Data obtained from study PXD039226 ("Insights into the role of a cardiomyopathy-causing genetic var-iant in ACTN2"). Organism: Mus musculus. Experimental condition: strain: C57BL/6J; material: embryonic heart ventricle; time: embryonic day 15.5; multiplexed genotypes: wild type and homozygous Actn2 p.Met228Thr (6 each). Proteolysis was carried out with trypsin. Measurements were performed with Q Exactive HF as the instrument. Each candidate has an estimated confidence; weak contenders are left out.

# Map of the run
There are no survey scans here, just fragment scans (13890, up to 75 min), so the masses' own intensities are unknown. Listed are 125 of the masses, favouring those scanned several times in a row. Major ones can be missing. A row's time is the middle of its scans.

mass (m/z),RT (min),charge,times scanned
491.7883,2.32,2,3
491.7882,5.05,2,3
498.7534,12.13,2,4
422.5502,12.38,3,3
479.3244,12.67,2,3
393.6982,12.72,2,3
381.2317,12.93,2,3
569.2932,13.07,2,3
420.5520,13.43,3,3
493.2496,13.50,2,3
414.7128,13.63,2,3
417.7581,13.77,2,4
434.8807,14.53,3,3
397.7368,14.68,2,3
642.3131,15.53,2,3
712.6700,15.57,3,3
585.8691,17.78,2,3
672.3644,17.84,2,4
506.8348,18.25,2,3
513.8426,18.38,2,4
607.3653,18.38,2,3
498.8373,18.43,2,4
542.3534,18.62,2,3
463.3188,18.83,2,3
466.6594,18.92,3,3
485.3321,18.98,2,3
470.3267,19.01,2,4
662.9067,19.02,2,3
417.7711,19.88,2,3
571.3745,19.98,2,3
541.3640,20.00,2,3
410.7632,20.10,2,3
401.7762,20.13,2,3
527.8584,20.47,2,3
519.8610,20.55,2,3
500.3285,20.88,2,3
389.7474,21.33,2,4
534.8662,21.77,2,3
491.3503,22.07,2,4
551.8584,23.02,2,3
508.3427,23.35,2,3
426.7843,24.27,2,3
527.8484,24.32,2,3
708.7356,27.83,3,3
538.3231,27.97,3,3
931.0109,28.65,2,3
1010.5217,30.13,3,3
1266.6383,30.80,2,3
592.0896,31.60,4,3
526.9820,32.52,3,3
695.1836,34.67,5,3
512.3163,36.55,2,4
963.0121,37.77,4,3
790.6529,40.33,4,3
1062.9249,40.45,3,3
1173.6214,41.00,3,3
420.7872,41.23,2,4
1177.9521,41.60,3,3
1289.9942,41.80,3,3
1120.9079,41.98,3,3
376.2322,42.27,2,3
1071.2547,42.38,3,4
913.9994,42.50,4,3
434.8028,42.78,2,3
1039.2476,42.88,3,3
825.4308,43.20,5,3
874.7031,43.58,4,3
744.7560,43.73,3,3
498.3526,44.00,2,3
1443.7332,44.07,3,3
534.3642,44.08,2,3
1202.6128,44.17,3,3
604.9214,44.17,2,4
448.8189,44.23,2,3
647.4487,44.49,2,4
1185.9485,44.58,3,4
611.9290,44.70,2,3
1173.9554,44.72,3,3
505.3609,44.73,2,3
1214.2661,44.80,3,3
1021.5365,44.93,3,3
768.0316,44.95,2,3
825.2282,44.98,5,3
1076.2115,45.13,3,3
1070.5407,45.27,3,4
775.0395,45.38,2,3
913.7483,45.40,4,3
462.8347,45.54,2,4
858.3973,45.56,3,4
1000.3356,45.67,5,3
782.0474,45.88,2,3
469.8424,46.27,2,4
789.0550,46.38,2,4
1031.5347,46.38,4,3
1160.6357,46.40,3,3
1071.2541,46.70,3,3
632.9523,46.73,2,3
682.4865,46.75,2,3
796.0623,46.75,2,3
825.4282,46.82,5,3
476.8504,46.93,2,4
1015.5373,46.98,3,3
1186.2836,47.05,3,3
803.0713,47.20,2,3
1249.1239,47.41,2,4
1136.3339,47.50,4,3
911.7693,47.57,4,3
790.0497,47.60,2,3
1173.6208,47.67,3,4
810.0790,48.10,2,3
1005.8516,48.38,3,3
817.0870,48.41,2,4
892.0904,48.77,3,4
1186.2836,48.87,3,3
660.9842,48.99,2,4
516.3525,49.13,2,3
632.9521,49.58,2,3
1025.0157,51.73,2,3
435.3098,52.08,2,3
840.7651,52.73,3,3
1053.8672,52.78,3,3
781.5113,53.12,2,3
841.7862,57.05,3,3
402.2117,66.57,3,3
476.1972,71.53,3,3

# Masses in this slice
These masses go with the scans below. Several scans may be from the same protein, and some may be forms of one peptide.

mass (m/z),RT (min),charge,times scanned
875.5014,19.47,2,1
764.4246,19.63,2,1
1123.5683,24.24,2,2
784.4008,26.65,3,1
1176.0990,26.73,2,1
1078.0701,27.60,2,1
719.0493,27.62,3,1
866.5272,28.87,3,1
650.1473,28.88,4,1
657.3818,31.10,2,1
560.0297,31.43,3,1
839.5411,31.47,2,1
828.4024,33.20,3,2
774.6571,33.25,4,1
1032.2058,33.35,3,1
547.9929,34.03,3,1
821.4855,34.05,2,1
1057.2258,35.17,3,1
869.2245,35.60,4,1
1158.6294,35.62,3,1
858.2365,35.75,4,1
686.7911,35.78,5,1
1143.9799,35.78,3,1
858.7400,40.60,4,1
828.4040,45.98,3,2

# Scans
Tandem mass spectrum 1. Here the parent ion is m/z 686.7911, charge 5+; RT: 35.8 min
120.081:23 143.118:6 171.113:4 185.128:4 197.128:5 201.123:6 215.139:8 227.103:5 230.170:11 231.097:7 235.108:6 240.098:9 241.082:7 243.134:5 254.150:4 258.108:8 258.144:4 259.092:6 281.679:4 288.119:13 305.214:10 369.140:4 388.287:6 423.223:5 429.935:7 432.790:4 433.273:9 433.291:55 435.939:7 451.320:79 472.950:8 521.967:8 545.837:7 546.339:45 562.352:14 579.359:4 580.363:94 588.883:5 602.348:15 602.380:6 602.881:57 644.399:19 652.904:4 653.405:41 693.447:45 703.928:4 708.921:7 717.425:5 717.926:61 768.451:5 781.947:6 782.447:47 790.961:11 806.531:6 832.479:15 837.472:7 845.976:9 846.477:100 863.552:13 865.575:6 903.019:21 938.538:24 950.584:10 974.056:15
Labelled peaks:
451.32: y1 +K(tmtpro)
580.36: y2 +E
693.45: y3 +L
806.53: y4 +L
863.55: y5 +G
950.58: y6 +S
433.27: b1 +(tmtpro)-Q
865.58: b2 +K(tmtpro)
433.29: b2++
546.34: b4++ +PE
602.88: b5++ +L
653.41: b6++ +T
717.93: b7++ +E
782.45: b8++ +E
846.48: b9++ +Q
903.02: b10++ +L
938.54: b11++ +A
974.06: b12++ +A
562.35: y2-H2O
281.68: y2-H2O++
644.40: b6-H2O++
708.92: b7-H2O++
837.47: b9-H2O++
143.12: int. AV-CO
171.11: int. AV
185.13: int. LA
197.13: int. LT-H2O
201.12: int. VT
215.14: int. LT
227.10: int. PE
231.10: int. TE
235.11: int. FS
240.10: int. EQ-H2O
241.08: int. EE-H2O
243.13: int. EL
258.11: int. EQ
258.14: int. SGL
259.09: int. EE
288.12: int. TAD
120.08: immonium F
305.21: whole tag
Candidate: (tmtpro)-QK(tmtpro)PELTEEQLAAVTADFSGLLEK(tmtpro), probability 0.99

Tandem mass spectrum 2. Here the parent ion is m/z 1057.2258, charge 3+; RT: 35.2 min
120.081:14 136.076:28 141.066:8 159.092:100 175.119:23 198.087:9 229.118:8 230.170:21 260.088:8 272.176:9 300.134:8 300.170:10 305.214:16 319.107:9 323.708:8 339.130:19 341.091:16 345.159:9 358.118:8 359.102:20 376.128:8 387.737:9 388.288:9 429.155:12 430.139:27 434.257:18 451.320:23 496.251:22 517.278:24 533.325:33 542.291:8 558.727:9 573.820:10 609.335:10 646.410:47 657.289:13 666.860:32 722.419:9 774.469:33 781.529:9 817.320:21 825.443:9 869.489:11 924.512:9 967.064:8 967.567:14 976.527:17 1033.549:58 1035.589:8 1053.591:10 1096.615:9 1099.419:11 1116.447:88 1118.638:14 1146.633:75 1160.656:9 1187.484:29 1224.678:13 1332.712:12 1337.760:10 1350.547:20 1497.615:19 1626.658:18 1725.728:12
Labelled peaks:
175.12: y1 +R
496.25: y4 +GYT
609.34: y5 +I
722.42: y6 +L
869.49: y7 +F
1096.62: y9 +NL
1224.68: y10 +Q
1337.76: y11 +L
967.06: y13++ +YK(tmtpro)
376.13: b3 +QSC(cam)
198.09: b2-H2O
358.12: b3-H2O
359.10: b3-NH3
429.16: b4-H2O
430.14: b4-NH3
120.08: immonium F
136.08: immonium Y
305.21: whole tag
967.57: y13++ isotope
Candidate: QSC(cam)ALYQTLGDYK(tmtpro)LQNLFLIGYTR, probability 0.90

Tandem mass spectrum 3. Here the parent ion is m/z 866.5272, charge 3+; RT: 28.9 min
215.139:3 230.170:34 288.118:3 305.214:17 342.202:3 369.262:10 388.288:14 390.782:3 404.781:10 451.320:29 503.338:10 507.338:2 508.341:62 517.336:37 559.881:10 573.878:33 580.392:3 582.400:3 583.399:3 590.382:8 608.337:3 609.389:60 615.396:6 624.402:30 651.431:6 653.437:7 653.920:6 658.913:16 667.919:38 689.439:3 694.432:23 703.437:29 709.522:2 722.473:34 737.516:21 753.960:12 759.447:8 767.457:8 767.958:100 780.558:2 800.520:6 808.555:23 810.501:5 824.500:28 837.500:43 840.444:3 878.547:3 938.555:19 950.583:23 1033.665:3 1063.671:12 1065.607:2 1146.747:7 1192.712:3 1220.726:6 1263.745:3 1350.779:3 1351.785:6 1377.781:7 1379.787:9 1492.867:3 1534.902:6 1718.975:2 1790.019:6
Labelled peaks:
451.32: y1 +K(tmtpro)
508.34: y2 +G
609.39: y3 +T
722.47: y4 +L
837.50: y5 +D
950.58: y6 +I
1063.67: y7 +L
1192.71: y8 +E
1263.75: y9 +A
1350.78: y10 +S
1790.02: y14
737.52: b1 +(tmtpro)-K(tmtpro)
369.26: b1++
808.56: b2 +A
404.78: b2++
1033.67: b4 +PQ
517.34: b4++
1146.75: b5 +L
573.88: b5++
624.40: b6++ +T
667.92: b7++ +S
703.44: b8++ +A
1534.90: b9 +E
767.96: b9++
824.50: b10++ +L
938.56: b12++ +ID
615.40: b6-H2O++
658.91: b7-H2O++
694.43: b8-H2O++
759.45: b9-NH3++
709.52: a1
780.56: a2
215.14: int. LT
288.12: int. SAE
342.20: int. LID
305.21: whole tag
Candidate: (tmtpro)-K(tmtpro)APQLTSAELIDLTGK(tmtpro), probability 0.99

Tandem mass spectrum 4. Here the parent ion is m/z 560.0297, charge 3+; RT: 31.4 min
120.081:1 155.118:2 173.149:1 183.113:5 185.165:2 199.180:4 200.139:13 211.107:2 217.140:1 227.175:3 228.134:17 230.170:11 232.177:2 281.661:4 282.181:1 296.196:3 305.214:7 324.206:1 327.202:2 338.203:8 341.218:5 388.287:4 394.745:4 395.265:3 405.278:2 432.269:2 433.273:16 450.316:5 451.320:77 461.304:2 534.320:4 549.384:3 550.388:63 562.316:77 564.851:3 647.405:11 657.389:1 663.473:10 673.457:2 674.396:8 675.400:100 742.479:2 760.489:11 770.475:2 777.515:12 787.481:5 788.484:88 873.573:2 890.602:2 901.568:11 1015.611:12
Labelled peaks:
451.32: y1 +K(tmtpro)
550.39: y2 +V
663.47: y3 +L
777.52: y4 +N
890.60: y5 +I
433.27: b1 +(tmtpro)-Q
562.32: b2 +E
675.40: b3 +L
788.48: b4 +L
901.57: b5 +I
1015.61: b6 +N
760.49: y4-NH3
873.57: y5-NH3
657.39: b3-H2O
770.48: b4-H2O
405.28: a1
534.32: a2
647.41: a3
199.18: int. LL-CO
200.14: int. IN-CO
227.18: int. LL
228.13: int. IN
327.20: int. NLV
341.22: int. LIN
305.21: whole tag
Candidate: (tmtpro)-QELLINLVK(tmtpro), probability 0.99

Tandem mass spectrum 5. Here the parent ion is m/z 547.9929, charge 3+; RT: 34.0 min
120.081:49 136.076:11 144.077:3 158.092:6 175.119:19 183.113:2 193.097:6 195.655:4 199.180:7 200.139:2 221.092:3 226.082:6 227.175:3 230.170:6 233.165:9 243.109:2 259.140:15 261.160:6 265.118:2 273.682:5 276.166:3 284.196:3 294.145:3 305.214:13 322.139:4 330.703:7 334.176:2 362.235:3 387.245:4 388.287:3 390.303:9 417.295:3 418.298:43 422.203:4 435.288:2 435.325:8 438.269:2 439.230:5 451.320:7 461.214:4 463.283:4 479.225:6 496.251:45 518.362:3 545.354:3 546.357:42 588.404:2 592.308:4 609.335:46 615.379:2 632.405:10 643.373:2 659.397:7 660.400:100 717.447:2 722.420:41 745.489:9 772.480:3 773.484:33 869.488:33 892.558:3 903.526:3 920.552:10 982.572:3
Compared with scan 2, the neutral mass is about 1527.70 Da lighter. The peaks in common include scan 2's y1, y4, y5, y6 and y7.
Labelled peaks:
175.12: y1 +R
276.17: y2 +T
439.23: y3 +Y
496.25: y4 +G
609.34: y5 +I
722.42: y6 +L
869.49: y7 +F
982.57: y8 +L
418.30: b1 +(tmtpro)-L
546.36: b2 +Q
660.40: b3 +N
773.48: b4 +L
920.55: b5 +F
158.09: y1-NH3
259.14: y2-NH3
422.20: y3-NH3
479.23: y4-NH3
592.31: y5-NH3
643.37: b3-NH3
903.53: b5-NH3
390.30: a1
518.36: a2
632.41: a3
745.49: a4
892.56: a5
193.10: int. GY-CO
199.18: int. LI-CO
221.09: int. GY
227.18: int. LI
233.17: int. LF-CO
243.11: int. QN
261.16: int. LF
265.12: int. YT
284.20: int. LIG
322.14: int. GYT
334.18: int. IGY
120.08: immonium F
136.08: immonium Y
305.21: whole tag
Candidate: (tmtpro)-LQNLFLIGYTR, probability 0.99

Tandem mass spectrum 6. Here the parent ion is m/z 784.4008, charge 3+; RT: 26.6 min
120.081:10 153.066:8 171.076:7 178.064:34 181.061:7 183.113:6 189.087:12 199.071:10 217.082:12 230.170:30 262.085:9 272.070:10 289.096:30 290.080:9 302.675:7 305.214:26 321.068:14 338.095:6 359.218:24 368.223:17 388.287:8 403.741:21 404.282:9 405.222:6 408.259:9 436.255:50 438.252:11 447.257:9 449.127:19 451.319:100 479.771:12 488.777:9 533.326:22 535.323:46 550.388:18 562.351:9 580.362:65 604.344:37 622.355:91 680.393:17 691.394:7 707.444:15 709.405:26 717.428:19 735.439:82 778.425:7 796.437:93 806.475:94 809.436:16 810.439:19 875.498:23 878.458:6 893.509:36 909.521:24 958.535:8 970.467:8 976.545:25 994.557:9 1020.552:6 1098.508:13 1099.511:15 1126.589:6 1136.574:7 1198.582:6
Labelled peaks:
451.32: y1 +K(tmtpro)
580.36: y2 +E
709.41: y3 +E
796.44: y4 +S
909.52: y5 +L
436.26: b1 +(tmtpro)-M
535.32: b2 +V
622.36: b3 +S
735.44: b4 +I
806.48: b5 +A
893.51: b6 +S
994.56: b7 +T
562.35: y2-H2O
691.39: y3-H2O
778.43: y4-H2O
1020.55: y6-NH3
604.34: b3-H2O
717.43: b4-H2O
875.50: b6-H2O
976.55: b7-H2O
1136.57: b8-H2O
408.26: a1
707.44: a4
171.08: int. ST-H2O
189.09: int. ST
199.07: int. SE-H2O
217.08: int. SE
262.09: int. TC(cam)
289.10: int. C(cam)Q
321.07: int. C(cam)C(cam)
449.13: int. C(cam)C(cam)Q
305.21: whole tag
Candidate: (tmtpro)-MVSIASTC(cam)C(cam)QLSEEK(tmtpro), probability 0.99

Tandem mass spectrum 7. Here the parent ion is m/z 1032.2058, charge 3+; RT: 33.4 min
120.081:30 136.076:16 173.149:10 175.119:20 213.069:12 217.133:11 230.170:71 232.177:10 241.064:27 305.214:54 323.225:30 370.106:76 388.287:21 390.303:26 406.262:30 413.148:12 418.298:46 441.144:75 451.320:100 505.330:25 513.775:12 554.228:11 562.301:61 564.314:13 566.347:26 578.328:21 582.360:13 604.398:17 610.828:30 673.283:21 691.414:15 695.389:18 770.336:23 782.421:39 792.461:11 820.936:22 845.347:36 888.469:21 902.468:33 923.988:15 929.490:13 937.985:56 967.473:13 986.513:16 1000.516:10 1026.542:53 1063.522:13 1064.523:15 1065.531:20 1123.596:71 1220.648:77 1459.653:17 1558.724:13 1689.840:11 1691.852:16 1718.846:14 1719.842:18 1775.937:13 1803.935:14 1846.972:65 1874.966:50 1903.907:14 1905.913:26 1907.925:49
Labelled peaks:
451.32: y1 +K(tmtpro)
566.35: y2 +D
695.39: y3 +E
782.42: y4 +S
929.49: y5 +F
513.78: y6++ +P
1123.60: y7 +P
562.30: y7++
1220.65: y8 +P
610.83: y8++
418.30: b1 +(tmtpro)-L
578.33: b2 +C(cam)
691.41: b3 +I
792.46: b4 +T
820.94: b11++
1803.94: b12 +Y
902.47: b12++
1874.97: b13 +A
937.99: b13++
986.51: b14++ +P
390.30: a1
1775.94: a12
1846.97: a13
673.28: int. PPFSED
120.08: immonium F
136.08: immonium Y
305.21: whole tag
Candidate: (tmtpro)-LC(cam)ITSFLRDETYAPPPFSEDK(tmtpro), probability 0.99

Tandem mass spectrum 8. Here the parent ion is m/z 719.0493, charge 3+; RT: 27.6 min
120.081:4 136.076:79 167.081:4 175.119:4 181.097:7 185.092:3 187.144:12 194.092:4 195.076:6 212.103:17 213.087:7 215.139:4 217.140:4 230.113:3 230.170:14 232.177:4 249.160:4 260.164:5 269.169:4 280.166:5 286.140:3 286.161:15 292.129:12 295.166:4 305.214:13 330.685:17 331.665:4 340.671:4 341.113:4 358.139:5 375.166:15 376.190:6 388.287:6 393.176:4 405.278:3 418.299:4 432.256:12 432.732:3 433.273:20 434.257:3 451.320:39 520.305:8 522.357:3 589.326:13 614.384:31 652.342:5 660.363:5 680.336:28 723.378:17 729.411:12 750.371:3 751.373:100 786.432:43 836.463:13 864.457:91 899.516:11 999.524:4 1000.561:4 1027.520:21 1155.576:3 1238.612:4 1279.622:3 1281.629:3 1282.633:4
Labelled peaks:
451.32: y1 +K(tmtpro)
614.38: y2 +Y
729.41: y3 +D
786.43: y4 +G
899.52: y5 +L
1000.56: y6 +T
433.27: b1 +(tmtpro)-Q
520.31: b2 +S
680.34: b3 +C(cam)
751.37: b4 +A
864.46: b5 +L
1027.52: b6 +Y
1155.58: b7 +Q
1238.61: b8-H2O
405.28: a1
652.34: a3
723.38: a4
836.46: a5
999.52: a6
187.14: int. TL-CO
212.10: int. QT-H2O
215.14: int. TL
230.11: int. QT
286.14: int. LGD
292.13: int. YQ
375.17: int. YQT-H2O
393.18: int. YQT
136.08: immonium Y
305.21: whole tag
Candidate: (tmtpro)-QSC(cam)ALYQTLGDYK(tmtpro), probability 0.99

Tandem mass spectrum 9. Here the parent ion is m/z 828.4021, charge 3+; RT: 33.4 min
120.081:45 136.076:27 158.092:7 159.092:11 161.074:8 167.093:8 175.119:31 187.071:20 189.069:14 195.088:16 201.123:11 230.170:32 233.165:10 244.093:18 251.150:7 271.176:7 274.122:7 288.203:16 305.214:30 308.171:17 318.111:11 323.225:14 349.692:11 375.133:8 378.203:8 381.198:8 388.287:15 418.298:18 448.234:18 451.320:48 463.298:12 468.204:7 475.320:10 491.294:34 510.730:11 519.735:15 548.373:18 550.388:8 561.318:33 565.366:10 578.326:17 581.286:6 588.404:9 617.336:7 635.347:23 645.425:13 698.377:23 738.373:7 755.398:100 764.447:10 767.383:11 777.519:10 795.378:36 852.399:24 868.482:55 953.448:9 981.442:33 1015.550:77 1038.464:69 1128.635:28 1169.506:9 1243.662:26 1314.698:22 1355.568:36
Labelled peaks:
175.12: y1 +R
288.20: y2 +I
448.23: y3 +C(cam)
561.32: y4 +L
698.38: y5 +H
349.69: y5++
755.40: y6 +G
378.20: y6++
868.48: y7 +I
1015.55: y8 +F
1128.64: y9 +I
1243.66: y10 +D
1314.70: y11 +A
953.45: y17++
491.29: b1 +(tmtpro)-W
578.33: b2 +S
635.35: b3 +G
795.38: b4 +C(cam)
852.40: b5 +G
981.44: b6 +E
1038.46: b7 +G
1169.51: b8 +M
1355.57: b10 +AD
158.09: y1-NH3
271.18: y2-NH3
738.37: y6-NH3
617.34: b3-H2O
463.30: a1
767.38: a4
161.07: int. GM-CO
167.09: int. GH-CO
187.07: int. GE
189.07: int. GM
195.09: int. GH
244.09: int. GEG
251.15: int. HL
274.12: int. LC(cam)
308.17: int. IGH
318.11: int. EGM
375.13: int. GEGM
468.20: int. GHLC(cam)
120.08: immonium F
159.09: immonium W
305.21: whole tag
Candidate: (tmtpro)-WSGC(cam)GEGMADIFIGHLC(cam)IR, probability 0.99

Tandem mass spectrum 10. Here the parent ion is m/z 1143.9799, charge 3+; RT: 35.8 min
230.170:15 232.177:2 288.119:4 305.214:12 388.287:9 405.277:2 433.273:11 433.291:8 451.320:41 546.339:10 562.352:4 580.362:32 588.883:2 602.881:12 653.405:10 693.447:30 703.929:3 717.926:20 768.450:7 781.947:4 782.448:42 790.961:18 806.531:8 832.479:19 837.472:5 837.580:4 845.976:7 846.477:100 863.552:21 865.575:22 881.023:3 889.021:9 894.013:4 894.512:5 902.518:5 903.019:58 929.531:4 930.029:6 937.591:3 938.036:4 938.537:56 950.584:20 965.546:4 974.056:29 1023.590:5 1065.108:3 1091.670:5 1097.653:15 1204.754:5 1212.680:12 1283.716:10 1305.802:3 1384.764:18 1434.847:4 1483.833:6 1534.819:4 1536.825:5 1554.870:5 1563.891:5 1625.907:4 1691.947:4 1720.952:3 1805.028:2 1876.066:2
Same neutral mass as scan 1, in a different charge state and at about the same time. Recurring here: that scan's b11++, b12++, y1, y2, y3, y4, y5 and y6.
Labelled peaks:
451.32: y1 +K(tmtpro)
580.36: y2 +E
693.45: y3 +L
806.53: y4 +L
863.55: y5 +G
950.58: y6 +S
1097.65: y7 +F
1212.68: y8 +D
1283.72: y9 +A
1384.76: y10 +T
1483.83: y11 +V
1554.87: y12 +A
1625.91: y13 +A
433.27: b1 +(tmtpro)-Q
865.58: b2 +K(tmtpro)
433.29: b2++
1091.67: b4 +PE
546.34: b4++
1204.75: b5 +L
602.88: b5++
1305.80: b6 +T
653.41: b6++
1434.85: b7 +E
717.93: b7++
1563.89: b8 +E
782.45: b8++
1691.95: b9 +Q
846.48: b9++
1805.03: b10 +L
903.02: b10++
1876.07: b11 +A
938.54: b11++
974.06: b12++ +A
1023.59: b13++ +V
562.35: y2-H2O
837.47: b9-H2O++
894.01: b10-H2O++
894.51: b10-NH3++
929.53: b11-H2O++
930.03: b11-NH3++
965.55: b12-NH3++
1065.11: b14-H2O++
405.28: a1
837.58: a2
288.12: int. TAD
305.21: whole tag
Candidate: (tmtpro)-QK(tmtpro)PELTEEQLAAVTADFSGLLEK(tmtpro), probability 0.99

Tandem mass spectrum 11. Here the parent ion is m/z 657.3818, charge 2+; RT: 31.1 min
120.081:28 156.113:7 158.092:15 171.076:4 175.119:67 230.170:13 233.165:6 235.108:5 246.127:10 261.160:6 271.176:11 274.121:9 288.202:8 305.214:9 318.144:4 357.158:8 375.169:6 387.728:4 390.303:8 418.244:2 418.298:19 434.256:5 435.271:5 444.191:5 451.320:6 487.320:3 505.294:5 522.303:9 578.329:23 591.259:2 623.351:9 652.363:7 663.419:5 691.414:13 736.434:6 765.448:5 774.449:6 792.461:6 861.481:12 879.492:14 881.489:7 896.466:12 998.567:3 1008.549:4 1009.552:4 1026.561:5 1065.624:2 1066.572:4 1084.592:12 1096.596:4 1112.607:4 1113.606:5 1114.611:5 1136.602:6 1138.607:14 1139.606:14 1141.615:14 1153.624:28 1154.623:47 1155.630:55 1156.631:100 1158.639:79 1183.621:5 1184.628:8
Relative to scan 7, the neutral mass is about 1780.85 Da lighter. The peaks in common include scan 7's b1, b2, b3 and b4.
Labelled peaks:
175.12: y1 +R
288.20: y2 +L
435.27: y3 +F
522.30: y4 +S
623.35: y5 +T
736.43: y6 +I
896.47: y7 +C(cam)
418.30: b1 +(tmtpro)-L
578.33: b2 +C(cam)
691.41: b3 +I
792.46: b4 +T
879.49: b5 +S
1026.56: b6 +F
158.09: y1-NH3
271.18: y2-NH3
418.24: y3-NH3
774.45: b4-H2O
861.48: b5-H2O
1008.55: b6-H2O
390.30: a1
663.42: a3
998.57: a6
357.16: int. C(cam)IT-H2O
375.17: int. C(cam)IT
120.08: immonium F
305.21: whole tag
1009.55: b6-H2O isotope
Candidate: (tmtpro)-LC(cam)ITSFLR, probability 0.99

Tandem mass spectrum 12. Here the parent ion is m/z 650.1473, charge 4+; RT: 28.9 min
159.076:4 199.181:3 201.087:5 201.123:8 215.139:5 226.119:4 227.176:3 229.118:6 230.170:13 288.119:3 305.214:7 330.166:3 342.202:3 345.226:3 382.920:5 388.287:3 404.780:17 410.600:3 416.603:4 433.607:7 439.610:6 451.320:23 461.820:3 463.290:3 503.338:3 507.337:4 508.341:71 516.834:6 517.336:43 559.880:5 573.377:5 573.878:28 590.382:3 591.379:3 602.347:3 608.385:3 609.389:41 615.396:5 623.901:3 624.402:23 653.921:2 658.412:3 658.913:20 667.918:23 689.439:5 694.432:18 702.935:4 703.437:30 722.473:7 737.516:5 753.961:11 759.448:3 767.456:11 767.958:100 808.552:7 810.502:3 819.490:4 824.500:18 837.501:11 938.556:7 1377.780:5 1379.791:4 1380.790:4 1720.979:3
The same neutral mass as scan 3, in a different charge state and at about the same time. Shared peaks include scan 3's b9++, b10++, b12++, y1, y2, y3, y4 and y5.
Labelled peaks:
451.32: y1 +K(tmtpro)
508.34: y2 +G
609.39: y3 +T
722.47: y4 +L
837.50: y5 +D
737.52: b1 +(tmtpro)-K(tmtpro)
808.55: b2 +A
404.78: b2++
517.34: b4++ +PQ
573.88: b5++ +L
624.40: b6++ +T
667.92: b7++ +S
703.44: b8++ +A
767.96: b9++ +E
824.50: b10++ +L
938.56: b12++ +ID
591.38: y3-H2O
819.49: y5-H2O
615.40: b6-H2O++
658.91: b7-H2O++
694.43: b8-H2O++
759.45: b9-NH3++
159.08: int. SA
199.18: int. LI-CO
201.09: int. AE
201.12: int. ID-CO
215.14: int. LT
226.12: int. PQ
227.18: int. LI
229.12: int. ID
288.12: int. SAE
330.17: int. DLT
342.20: int. LID
305.21: whole tag
Candidate: (tmtpro)-K(tmtpro)APQLTSAELIDLTGK(tmtpro), probability 0.99

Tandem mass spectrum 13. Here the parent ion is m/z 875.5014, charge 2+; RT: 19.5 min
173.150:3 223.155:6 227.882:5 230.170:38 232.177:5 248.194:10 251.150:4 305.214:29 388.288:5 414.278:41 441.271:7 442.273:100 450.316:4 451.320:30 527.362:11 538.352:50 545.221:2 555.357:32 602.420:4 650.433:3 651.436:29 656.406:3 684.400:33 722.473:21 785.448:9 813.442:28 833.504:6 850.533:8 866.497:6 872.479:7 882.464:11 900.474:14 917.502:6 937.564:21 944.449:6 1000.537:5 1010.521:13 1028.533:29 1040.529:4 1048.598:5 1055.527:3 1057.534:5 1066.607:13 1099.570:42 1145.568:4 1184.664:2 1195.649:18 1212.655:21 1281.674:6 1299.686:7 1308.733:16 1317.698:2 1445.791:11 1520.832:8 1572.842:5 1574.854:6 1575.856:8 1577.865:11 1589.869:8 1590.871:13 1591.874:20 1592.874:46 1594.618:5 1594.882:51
Labelled peaks:
451.32: y1 +K(tmtpro)
538.35: y2 +S
651.44: y3 +L
722.47: y4 +A
850.53: y5 +Q
937.56: y6 +S
1066.61: y7 +E
1195.65: y8 +E
1308.73: y9 +I
442.27: b1 +(tmtpro)-H
555.36: b2 +I
684.40: b3 +E
813.44: b4 +E
900.47: b5 +S
1028.53: b6 +Q
1099.57: b7 +A
1212.66: b8 +L
1299.69: b9 +S
833.50: y5-NH3
1048.60: y7-H2O
882.46: b5-H2O
1010.52: b6-H2O
1281.67: b9-H2O
414.28: a1
527.36: a2
656.41: a3
785.45: a4
872.48: a5
1000.54: a6
1184.66: a8
866.50: prec-H2O++
305.21: whole tag
Candidate: (tmtpro)-HIEESQALSK(tmtpro), probability 0.99

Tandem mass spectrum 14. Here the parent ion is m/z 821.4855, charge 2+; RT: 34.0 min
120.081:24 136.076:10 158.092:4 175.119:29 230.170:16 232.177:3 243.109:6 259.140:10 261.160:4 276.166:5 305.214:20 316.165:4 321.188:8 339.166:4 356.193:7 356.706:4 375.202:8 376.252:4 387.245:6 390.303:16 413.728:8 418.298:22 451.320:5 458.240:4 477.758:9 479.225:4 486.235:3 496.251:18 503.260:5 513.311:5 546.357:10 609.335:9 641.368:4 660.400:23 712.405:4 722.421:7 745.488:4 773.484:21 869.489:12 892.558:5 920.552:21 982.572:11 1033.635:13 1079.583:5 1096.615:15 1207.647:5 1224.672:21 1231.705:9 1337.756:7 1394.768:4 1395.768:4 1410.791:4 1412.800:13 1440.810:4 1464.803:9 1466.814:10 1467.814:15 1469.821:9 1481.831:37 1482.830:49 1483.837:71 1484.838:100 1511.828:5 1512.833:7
The same neutral mass as scan 5, in a different charge state and at about the same time. Recurring here: scan 5's b5, y1, y2, y4, y5, y6, y7 and y8.
Labelled peaks:
175.12: y1 +R
276.17: y2 +T
496.25: y4 +GY
609.34: y5 +I
722.42: y6 +L
869.49: y7 +F
982.57: y8 +L
1096.62: y9 +N
1224.67: y10 +Q
418.30: b1 +(tmtpro)-L
546.36: b2 +Q
660.40: b3 +N
773.48: b4 +L
920.55: b5 +F
1033.64: b6 +L
158.09: y1-NH3
259.14: y2-NH3
479.23: y4-NH3
1079.58: y9-NH3
1207.65: y10-NH3
390.30: a1
745.49: a4
892.56: a5
356.19: int. QNL
375.20: int. NLF
503.26: int. QNLF
120.08: immonium F
136.08: immonium Y
305.21: whole tag
Candidate: (tmtpro)-LQNLFLIGYTR, probability 0.99
Apparently also in the isolation window: (tmtpro)-AHQANQLYPFAISLIESVR (3+), giving b2 513.31, b3 641.37, b4 712.41, y11 1231.71, y12 1394.77

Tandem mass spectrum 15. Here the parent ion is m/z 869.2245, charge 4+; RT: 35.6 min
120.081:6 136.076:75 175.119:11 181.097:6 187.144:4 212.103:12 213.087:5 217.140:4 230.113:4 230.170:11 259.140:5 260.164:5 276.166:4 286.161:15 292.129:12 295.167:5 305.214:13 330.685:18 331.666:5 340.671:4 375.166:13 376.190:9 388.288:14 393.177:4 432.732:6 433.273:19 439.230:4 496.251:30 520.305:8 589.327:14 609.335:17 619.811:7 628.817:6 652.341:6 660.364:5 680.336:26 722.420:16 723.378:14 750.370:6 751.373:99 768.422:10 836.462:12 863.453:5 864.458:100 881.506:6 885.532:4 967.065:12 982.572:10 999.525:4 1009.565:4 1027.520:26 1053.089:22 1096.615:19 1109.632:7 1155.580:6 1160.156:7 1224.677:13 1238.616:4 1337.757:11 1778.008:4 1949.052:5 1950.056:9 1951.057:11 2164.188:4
Compared with scan 2, the neutral mass is about 304.21 Da heavier. Shared peaks include that scan's y1, y4, y5, y6, y9, y10, y11 and y13++. Moved by the same mass: that scan's b3 to 680.34.
Labelled peaks:
175.12: y1 +R
276.17: y2 +T
439.23: y3 +Y
496.25: y4 +G
609.34: y5 +I
722.42: y6 +L
982.57: y8 +LF
1096.62: y9 +N
1224.68: y10 +Q
1337.76: y11 +L
885.53: y12++ +K(tmtpro)
967.07: y13++ +Y
1053.09: y15++ +GD
1109.63: y16++ +L
1160.16: y17++ +T
433.27: b1 +(tmtpro)-Q
520.31: b2 +S
680.34: b3 +C(cam)
751.37: b4 +A
864.46: b5 +L
1027.52: b6 +Y
1155.58: b7 +Q
259.14: y2-NH3
1238.62: b8-H2O
652.34: a3
723.38: a4
836.46: a5
999.53: a6
212.10: int. QT-H2O
230.11: int. QT
292.13: int. YQ
375.17: int. YQT-H2O
393.18: int. YQT
768.42: int. GDYK(tmtpro)
120.08: immonium F
136.08: immonium Y
305.21: whole tag
Candidate: (tmtpro)-QSC(cam)ALYQTLGDYK(tmtpro)LQNLFLIGYTR, probability 0.99

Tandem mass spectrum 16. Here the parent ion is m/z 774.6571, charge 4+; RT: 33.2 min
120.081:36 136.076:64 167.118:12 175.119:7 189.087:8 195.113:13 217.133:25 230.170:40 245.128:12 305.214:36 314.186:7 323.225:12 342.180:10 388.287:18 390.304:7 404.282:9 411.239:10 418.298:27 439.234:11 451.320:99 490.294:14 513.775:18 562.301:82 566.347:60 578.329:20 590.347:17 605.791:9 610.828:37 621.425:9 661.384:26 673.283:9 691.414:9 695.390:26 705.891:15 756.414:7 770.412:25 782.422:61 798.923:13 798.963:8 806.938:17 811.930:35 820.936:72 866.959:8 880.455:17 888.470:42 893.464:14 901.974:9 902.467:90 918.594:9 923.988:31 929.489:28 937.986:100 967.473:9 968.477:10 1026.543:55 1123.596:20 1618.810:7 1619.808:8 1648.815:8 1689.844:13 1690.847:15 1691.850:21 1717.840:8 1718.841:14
Labelled peaks:
451.32: y1 +K(tmtpro)
566.35: y2 +D
695.39: y3 +E
782.42: y4 +S
929.49: y5 +F
513.78: y6++ +P
1123.60: y7 +P
562.30: y7++
610.83: y8++ +P
418.30: b1 +(tmtpro)-L
578.33: b2 +C(cam)
691.41: b3 +I
705.89: b9++
770.41: b10++ +E
820.94: b11++ +T
902.47: b12++ +Y
937.99: b13++ +A
811.93: b11-H2O++
893.46: b12-H2O++
390.30: a1
167.12: int. PP-CO
189.09: int. TS
195.11: int. PP
217.13: int. PF-CO
245.13: int. PF
342.18: int. PPF
439.23: int. PPPF
673.28: int. PPFSED
120.08: immonium F
136.08: immonium Y
305.21: whole tag
Candidate: (tmtpro)-LC(cam)ITSFLRDETYAPPPFSEDK(tmtpro) isolated at M+1, probability 0.99

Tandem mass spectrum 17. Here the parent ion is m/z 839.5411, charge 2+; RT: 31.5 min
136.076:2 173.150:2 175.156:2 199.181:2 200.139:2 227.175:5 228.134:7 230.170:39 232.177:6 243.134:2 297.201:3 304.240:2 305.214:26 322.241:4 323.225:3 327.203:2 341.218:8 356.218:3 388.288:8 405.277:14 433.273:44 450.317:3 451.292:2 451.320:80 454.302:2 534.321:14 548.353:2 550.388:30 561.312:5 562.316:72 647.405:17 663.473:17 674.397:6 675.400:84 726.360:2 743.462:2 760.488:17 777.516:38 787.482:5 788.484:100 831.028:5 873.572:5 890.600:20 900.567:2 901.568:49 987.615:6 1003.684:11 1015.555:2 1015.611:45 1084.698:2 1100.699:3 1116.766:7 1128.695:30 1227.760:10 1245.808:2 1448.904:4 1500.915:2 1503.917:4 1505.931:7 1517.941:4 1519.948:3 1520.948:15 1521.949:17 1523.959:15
Same neutral mass as scan 4, at another charge and at about the same time. The peaks in common include scan 4's b4, b5, b6, y1, y2, y3, y4 and y5.
Labelled peaks:
451.32: y1 +K(tmtpro)
550.39: y2 +V
663.47: y3 +L
777.52: y4 +N
890.60: y5 +I
1003.68: y6 +L
1116.77: y7 +L
1245.81: y8 +E
433.27: b1 +(tmtpro)-Q
562.32: b2 +E
675.40: b3 +L
788.48: b4 +L
901.57: b5 +I
1015.61: b6 +N
1128.70: b7 +L
1227.76: b8 +V
760.49: y4-NH3
873.57: y5-NH3
405.28: a1
534.32: a2
647.41: a3
987.62: a6
1100.70: a7
831.03: prec-NH3++
199.18: int. LL-CO
200.14: int. IN-CO
227.18: int. LL
228.13: int. IN
243.13: int. EL
327.20: int. NLV
341.22: int. LIN
356.22: int. ELL
454.30: int. LLIN
305.21: whole tag
Candidate: (tmtpro)-QELLINLVK(tmtpro), probability 0.99

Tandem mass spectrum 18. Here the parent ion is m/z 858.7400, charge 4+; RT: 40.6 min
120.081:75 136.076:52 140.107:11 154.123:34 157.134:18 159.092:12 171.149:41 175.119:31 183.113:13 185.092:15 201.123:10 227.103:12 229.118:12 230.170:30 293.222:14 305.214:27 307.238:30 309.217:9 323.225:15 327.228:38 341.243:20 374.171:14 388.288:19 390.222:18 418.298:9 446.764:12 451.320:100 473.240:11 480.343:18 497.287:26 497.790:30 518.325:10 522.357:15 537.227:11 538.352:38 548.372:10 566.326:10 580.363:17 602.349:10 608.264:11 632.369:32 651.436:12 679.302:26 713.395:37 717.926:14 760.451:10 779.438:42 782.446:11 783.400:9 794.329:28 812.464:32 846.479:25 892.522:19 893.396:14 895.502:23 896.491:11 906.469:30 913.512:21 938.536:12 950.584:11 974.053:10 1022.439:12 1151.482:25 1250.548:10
Labelled peaks:
451.32: y1 +K(tmtpro)
580.36: y2 +E
950.58: y6
717.93: b7++
782.45: b8++ +E
846.48: b9++ +Q
938.54: b11++ +LA
974.05: b12++ +A
120.08: immonium F
305.21: whole tag
Candidate: (tmtpro)-QK(tmtpro)PELTEEQLAAVTADFSGLLEK(tmtpro) isolated at M+2, probability 0.90

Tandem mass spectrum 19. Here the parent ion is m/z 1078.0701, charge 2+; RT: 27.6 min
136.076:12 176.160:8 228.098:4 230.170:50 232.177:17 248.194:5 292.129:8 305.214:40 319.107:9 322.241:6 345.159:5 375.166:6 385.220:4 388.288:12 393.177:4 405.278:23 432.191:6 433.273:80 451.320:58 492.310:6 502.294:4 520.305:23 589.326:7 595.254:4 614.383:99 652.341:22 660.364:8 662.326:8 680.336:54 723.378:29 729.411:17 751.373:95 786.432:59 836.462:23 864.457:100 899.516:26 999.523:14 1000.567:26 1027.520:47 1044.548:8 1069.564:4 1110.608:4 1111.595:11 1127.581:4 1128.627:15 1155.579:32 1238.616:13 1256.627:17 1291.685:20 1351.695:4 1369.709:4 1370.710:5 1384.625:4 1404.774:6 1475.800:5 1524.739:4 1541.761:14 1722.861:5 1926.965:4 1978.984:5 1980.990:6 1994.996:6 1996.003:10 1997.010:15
The same neutral mass as scan 8, in a different charge state and at about the same time. Recurring here: that scan's b6, b7, y1, y2, y3, y4, y5 and y6.
Labelled peaks:
451.32: y1 +K(tmtpro)
614.38: y2 +Y
729.41: y3 +D
786.43: y4 +G
899.52: y5 +L
1000.57: y6 +T
1128.63: y7 +Q
1291.69: y8 +Y
1404.77: y9 +L
1475.80: y10 +A
1722.86: y12 +SC(cam)
433.27: b1 +(tmtpro)-Q
520.31: b2 +S
680.34: b3 +C(cam)
751.37: b4 +A
864.46: b5 +L
1027.52: b6 +Y
1155.58: b7 +Q
1256.63: b8 +T
1369.71: b9 +L
1541.76: b11 +GD
1110.61: y7-H2O
1111.60: y7-NH3
502.29: b2-H2O
662.33: b3-H2O
1238.62: b8-H2O
1351.70: b9-H2O
1524.74: b11-NH3
405.28: a1
492.31: a2
652.34: a3
723.38: a4
836.46: a5
999.52: a6
1127.58: a7
1069.56: prec-NH3++
292.13: int. YQ
319.11: int. SC(cam)A
345.16: int. C(cam)AL
375.17: int. YQT-H2O
393.18: int. YQT
432.19: int. SC(cam)AL
136.08: immonium Y
305.21: whole tag
1370.71: b9 isotope
Candidate: (tmtpro)-QSC(cam)ALYQTLGDYK(tmtpro), probability 0.99

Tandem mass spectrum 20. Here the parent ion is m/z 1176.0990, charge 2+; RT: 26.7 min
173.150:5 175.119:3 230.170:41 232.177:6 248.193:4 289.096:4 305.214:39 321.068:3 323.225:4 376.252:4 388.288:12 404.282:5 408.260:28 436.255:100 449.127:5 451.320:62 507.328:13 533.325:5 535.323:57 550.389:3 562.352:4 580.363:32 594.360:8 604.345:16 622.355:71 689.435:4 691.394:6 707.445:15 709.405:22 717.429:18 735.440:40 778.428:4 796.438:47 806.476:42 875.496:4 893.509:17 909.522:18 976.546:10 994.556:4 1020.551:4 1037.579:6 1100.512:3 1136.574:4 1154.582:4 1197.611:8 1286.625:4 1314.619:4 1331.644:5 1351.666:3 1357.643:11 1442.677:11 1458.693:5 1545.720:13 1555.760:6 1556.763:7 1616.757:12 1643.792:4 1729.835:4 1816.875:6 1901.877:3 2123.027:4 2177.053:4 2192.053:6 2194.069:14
The same neutral mass as scan 6, in a different charge state and at about the same time. The peaks in common include scan 6's b5, b6, b7, y1, y2, y3, y4 and y5.
Labelled peaks:
451.32: y1 +K(tmtpro)
580.36: y2 +E
709.41: y3 +E
796.44: y4 +S
909.52: y5 +L
1037.58: y6 +Q
1197.61: y7 +C(cam)
1357.64: y8 +C(cam)
1458.69: y9 +T
1545.72: y10 +S
1616.76: y11 +A
1729.84: y12 +I
1816.88: y13 +S
436.26: b1 +(tmtpro)-M
535.32: b2 +V
622.36: b3 +S
735.44: b4 +I
806.48: b5 +A
893.51: b6 +S
994.56: b7 +T
1154.58: b8 +C(cam)
1314.62: b9 +C(cam)
1442.68: b10 +Q
1555.76: b11 +L
562.35: y2-H2O
691.39: y3-H2O
778.43: y4-H2O
1020.55: y6-NH3
604.35: b3-H2O
717.43: b4-H2O
875.50: b6-H2O
976.55: b7-H2O
1136.57: b8-H2O
408.26: a1
507.33: a2
594.36: a3
707.45: a4
1286.63: a9
289.10: int. C(cam)Q
321.07: int. C(cam)C(cam)
449.13: int. C(cam)C(cam)Q
305.21: whole tag
1556.76: b11 isotope
Candidate: (tmtpro)-MVSIASTC(cam)C(cam)QLSEEK(tmtpro), probability 0.99

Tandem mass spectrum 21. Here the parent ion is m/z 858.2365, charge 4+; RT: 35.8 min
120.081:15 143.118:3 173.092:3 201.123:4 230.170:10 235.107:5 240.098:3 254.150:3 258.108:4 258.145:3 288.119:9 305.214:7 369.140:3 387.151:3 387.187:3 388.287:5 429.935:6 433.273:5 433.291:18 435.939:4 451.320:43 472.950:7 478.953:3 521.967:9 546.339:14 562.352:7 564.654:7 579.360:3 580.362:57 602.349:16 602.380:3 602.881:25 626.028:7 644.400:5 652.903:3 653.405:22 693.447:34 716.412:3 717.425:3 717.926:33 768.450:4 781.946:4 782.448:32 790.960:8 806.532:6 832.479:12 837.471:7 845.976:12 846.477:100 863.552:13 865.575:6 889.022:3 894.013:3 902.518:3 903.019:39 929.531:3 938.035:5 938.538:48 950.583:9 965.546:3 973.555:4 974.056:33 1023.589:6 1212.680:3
Same neutral mass as scan 10, at another charge and at about the same time. Shared peaks include scan 10's b13++, y1, y2, y3, y4, y5, y6 and y8.
Labelled peaks:
451.32: y1 +K(tmtpro)
580.36: y2 +E
693.45: y3 +L
806.53: y4 +L
863.55: y5 +G
950.58: y6 +S
1212.68: y8 +DF
433.27: b1 +(tmtpro)-Q
865.58: b2 +K(tmtpro)
433.29: b2++
546.34: b4++ +PE
602.88: b5++ +L
653.41: b6++ +T
717.93: b7++ +E
782.45: b8++ +E
846.48: b9++ +Q
903.02: b10++ +L
938.54: b11++ +A
974.06: b12++ +A
1023.59: b13++ +V
562.35: y2-H2O
644.40: b6-H2O++
837.47: b9-H2O++
894.01: b10-H2O++
929.53: b11-H2O++
965.55: b12-NH3++
173.09: int. TA
201.12: int. VT
235.11: int. FS
240.10: int. EQ-H2O
258.11: int. EQ
258.15: int. SGL
288.12: int. TAD
369.14: int. EEQ-H2O
387.15: int. EEQ
387.19: int. VTAD
120.08: immonium F
305.21: whole tag
Candidate: (tmtpro)-QK(tmtpro)PELTEEQLAAVTADFSGLLEK(tmtpro), probability 0.99

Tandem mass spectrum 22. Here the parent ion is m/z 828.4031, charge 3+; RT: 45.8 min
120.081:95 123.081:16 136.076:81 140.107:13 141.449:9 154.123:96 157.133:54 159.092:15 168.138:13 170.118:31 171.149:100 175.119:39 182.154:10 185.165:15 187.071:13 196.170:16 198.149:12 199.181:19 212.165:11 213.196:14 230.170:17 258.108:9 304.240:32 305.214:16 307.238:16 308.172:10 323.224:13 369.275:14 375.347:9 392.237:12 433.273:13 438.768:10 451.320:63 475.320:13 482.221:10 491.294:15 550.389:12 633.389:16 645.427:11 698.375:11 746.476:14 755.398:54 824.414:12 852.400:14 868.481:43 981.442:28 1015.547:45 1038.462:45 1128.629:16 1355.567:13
Same precursor as scan 9, but 12 min later. Recurring here: scan 9's b7, b10, y1, y5, y6, y7, y8 and y9.
Labelled peaks:
175.12: y1 +R
698.38: y5
755.40: y6 +G
868.48: y7 +I
1015.55: y8 +F
1128.63: y9 +I
491.29: b1 +(tmtpro)-W
852.40: b5
981.44: b6 +E
1038.46: b7 +G
1355.57: b10 +MAD
308.17: int. IGH
120.08: immonium F
159.09: immonium W
305.21: whole tag
Candidate: (tmtpro)-WSGC(cam)GEGMADIFIGHLC(cam)IR, probability 0.99

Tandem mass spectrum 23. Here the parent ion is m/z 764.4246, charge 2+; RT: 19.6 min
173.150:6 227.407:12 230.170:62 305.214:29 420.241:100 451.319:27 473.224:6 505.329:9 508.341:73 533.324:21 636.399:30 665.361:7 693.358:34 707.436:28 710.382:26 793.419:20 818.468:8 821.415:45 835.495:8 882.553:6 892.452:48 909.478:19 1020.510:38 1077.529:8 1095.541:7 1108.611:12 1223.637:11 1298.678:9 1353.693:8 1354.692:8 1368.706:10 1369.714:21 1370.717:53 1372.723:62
Labelled peaks:
451.32: y1 +K(tmtpro)
508.34: y2 +G
636.40: y3 +Q
707.44: y4 +A
835.50: y5 +Q
1108.61: y7 +LC(cam)
420.24: b1 +(tmtpro)-D
533.32: b2 +L
693.36: b3 +C(cam)
821.42: b4 +Q
892.45: b5 +A
1020.51: b6 +Q
1077.53: b7 +G
818.47: y5-NH3
505.33: a2
665.36: a3
793.42: a4
305.21: whole tag
Candidate: (tmtpro)-DLC(cam)QAQGK(tmtpro), probability 0.99

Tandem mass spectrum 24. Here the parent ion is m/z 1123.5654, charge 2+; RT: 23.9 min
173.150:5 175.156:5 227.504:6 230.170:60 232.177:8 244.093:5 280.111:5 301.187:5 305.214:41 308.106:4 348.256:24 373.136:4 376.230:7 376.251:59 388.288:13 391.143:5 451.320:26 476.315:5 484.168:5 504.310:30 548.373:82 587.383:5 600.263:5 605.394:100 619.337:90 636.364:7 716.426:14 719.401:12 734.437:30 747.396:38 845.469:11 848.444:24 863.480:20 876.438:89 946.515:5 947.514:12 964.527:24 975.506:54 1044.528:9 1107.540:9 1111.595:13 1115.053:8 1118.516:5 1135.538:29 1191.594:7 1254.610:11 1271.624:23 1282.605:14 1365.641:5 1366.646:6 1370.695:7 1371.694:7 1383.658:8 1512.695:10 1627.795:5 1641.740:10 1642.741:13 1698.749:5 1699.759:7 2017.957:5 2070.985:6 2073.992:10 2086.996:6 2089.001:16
Labelled peaks:
451.32: y1 +K(tmtpro)
548.37: y2 +P
605.39: y3 +G
734.44: y4 +E
863.48: y5 +E
964.53: y6 +T
1111.60: y7 +F
1271.62: y8 +C(cam)
1370.70: y9 +V
1627.80: y11 +QE
376.25: b1 +(tmtpro)-A
504.31: b2 +Q
619.34: b3 +D
747.40: b4 +Q
876.44: b5 +E
975.51: b6 +V
1135.54: b7 +C(cam)
1282.61: b8 +F
1383.66: b9 +T
1512.70: b10 +E
1641.74: b11 +E
1698.75: b12 +G
587.38: y3-H2O
716.43: y4-H2O
845.47: y5-H2O
946.52: y6-H2O
1254.61: y8-NH3
1118.52: b7-NH3
1365.64: b9-H2O
348.26: a1
476.32: a2
719.40: a4
848.44: a5
947.51: a6
1107.54: a7
1115.05: prec-NH3++
244.09: int. QD
280.11: int. C(cam)F-CO
308.11: int. C(cam)F
373.14: int. DQE
305.21: whole tag
1366.65: b9-H2O isotope
1371.69: y9 isotope
1642.74: b11 isotope
1699.76: b12 isotope
Candidate: (tmtpro)-AQDQEVC(cam)FTEEGPK(tmtpro), probability 0.99

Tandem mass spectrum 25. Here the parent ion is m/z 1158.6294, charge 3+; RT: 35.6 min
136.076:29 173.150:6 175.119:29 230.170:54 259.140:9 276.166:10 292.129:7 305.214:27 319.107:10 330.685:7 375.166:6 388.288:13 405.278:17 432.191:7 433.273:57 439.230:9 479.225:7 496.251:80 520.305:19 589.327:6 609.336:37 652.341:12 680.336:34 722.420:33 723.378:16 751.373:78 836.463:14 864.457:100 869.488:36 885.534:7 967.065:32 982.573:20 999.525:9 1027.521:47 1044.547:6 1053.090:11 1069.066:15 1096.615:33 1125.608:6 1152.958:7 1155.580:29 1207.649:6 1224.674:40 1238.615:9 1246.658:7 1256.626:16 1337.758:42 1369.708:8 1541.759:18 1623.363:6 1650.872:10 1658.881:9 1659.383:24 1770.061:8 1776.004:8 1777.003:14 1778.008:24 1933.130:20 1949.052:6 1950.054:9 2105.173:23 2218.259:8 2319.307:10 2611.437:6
The same neutral mass as scan 15, in a different charge state and at about the same time. Recurring here: scan 15's y6, y8, y9, y10, y11, y12++, y13++ and y15++.
Labelled peaks:
175.12: y1 +R
276.17: y2 +T
439.23: y3 +Y
496.25: y4 +G
609.34: y5 +I
722.42: y6 +L
869.49: y7 +F
982.57: y8 +L
1096.62: y9 +N
1224.67: y10 +Q
1337.76: y11 +L
1770.06: y12 +K(tmtpro)
885.53: y12++
1933.13: y13 +Y
967.07: y13++
2105.17: y15 +GD
1053.09: y15++
2218.26: y16 +L
2319.31: y17 +T
433.27: b1 +(tmtpro)-Q
520.31: b2 +S
680.34: b3 +C(cam)
751.37: b4 +A
864.46: b5 +L
1027.52: b6 +Y
1155.58: b7 +Q
1256.63: b8 +T
1369.71: b9 +L
1541.76: b11 +GD
1069.07: b13++ +YK(tmtpro)
1125.61: b14++ +L
1246.66: b16++ +QN
259.14: y2-NH3
479.23: y4-NH3
1207.65: y10-NH3
1238.62: b8-H2O
405.28: a1
652.34: a3
723.38: a4
836.46: a5
999.53: a6
1152.96: prec-NH3+++
292.13: int. YQ
319.11: int. SC(cam)A
432.19: int. SC(cam)AL
136.08: immonium Y
305.21: whole tag
Candidate: (tmtpro)-QSC(cam)ALYQTLGDYK(tmtpro)LQNLFLIGYTR, probability 0.99

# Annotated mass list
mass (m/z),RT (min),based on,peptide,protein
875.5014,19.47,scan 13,(tmtpro)-HIEESQALSK(tmtpro),Afp
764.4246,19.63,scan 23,(tmtpro)-DLC(cam)QAQGK(tmtpro),Afp
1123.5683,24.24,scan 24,(tmtpro)-AQDQEVC(cam)FTEEGPK(tmtpro),Afp
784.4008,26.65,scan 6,(tmtpro)-MVSIASTC(cam)C(cam)QLSEEK(tmtpro),Afp
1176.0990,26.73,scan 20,(tmtpro)-MVSIASTC(cam)C(cam)QLSEEK(tmtpro),Afp
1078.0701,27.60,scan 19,(tmtpro)-QSC(cam)ALYQTLGDYK(tmtpro),Afp
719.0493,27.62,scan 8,(tmtpro)-QSC(cam)ALYQTLGDYK(tmtpro),Afp
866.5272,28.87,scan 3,(tmtpro)-K(tmtpro)APQLTSAELIDLTGK(tmtpro),Afp
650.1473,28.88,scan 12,(tmtpro)-K(tmtpro)APQLTSAELIDLTGK(tmtpro),Afp
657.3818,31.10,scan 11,(tmtpro)-LC(cam)ITSFLR,Afp
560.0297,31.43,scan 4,(tmtpro)-QELLINLVK(tmtpro),Afp
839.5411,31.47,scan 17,(tmtpro)-QELLINLVK(tmtpro),Afp
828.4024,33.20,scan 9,(tmtpro)-WSGC(cam)GEGMADIFIGHLC(cam)IR,Afp
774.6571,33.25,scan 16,(tmtpro)-LC(cam)ITSFLRDETYAPPPFSEDK(tmtpro) isolated at M+1,Afp
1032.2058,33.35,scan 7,(tmtpro)-LC(cam)ITSFLRDETYAPPPFSEDK(tmtpro),Afp
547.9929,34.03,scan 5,(tmtpro)-LQNLFLIGYTR,Afp
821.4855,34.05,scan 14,(tmtpro)-LQNLFLIGYTR,Afp
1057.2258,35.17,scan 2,QSC(cam)ALYQTLGDYK(tmtpro)LQNLFLIGYTR,Afp
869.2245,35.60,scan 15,(tmtpro)-QSC(cam)ALYQTLGDYK(tmtpro)LQNLFLIGYTR,Afp
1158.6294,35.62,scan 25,(tmtpro)-QSC(cam)ALYQTLGDYK(tmtpro)LQNLFLIGYTR,Afp
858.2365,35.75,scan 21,(tmtpro)-QK(tmtpro)PELTEEQLAAVTADFSGLLEK(tmtpro),Afp
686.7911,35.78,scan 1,(tmtpro)-QK(tmtpro)PELTEEQLAAVTADFSGLLEK(tmtpro),Afp
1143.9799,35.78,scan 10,(tmtpro)-QK(tmtpro)PELTEEQLAAVTADFSGLLEK(tmtpro),Afp
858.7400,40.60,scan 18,(tmtpro)-QK(tmtpro)PELTEEQLAAVTADFSGLLEK(tmtpro) isolated at M+2,Afp
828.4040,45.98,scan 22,(tmtpro)-WSGC(cam)GEGMADIFIGHLC(cam)IR,Afp

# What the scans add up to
- Scans 1, 2, 3, 4, 5, 6, 7, 8, 9, 10, 11, 12, 13, 14, 15, 16, 17, 18, 19, 20, 21, 22, 23, 24 and 25: 13 peptides of Alpha-fetoprotein (Afp, P02772). These scans cover residues 400-483, 506-526, 532-539, 546-577 and 581-594 of its 605 residues.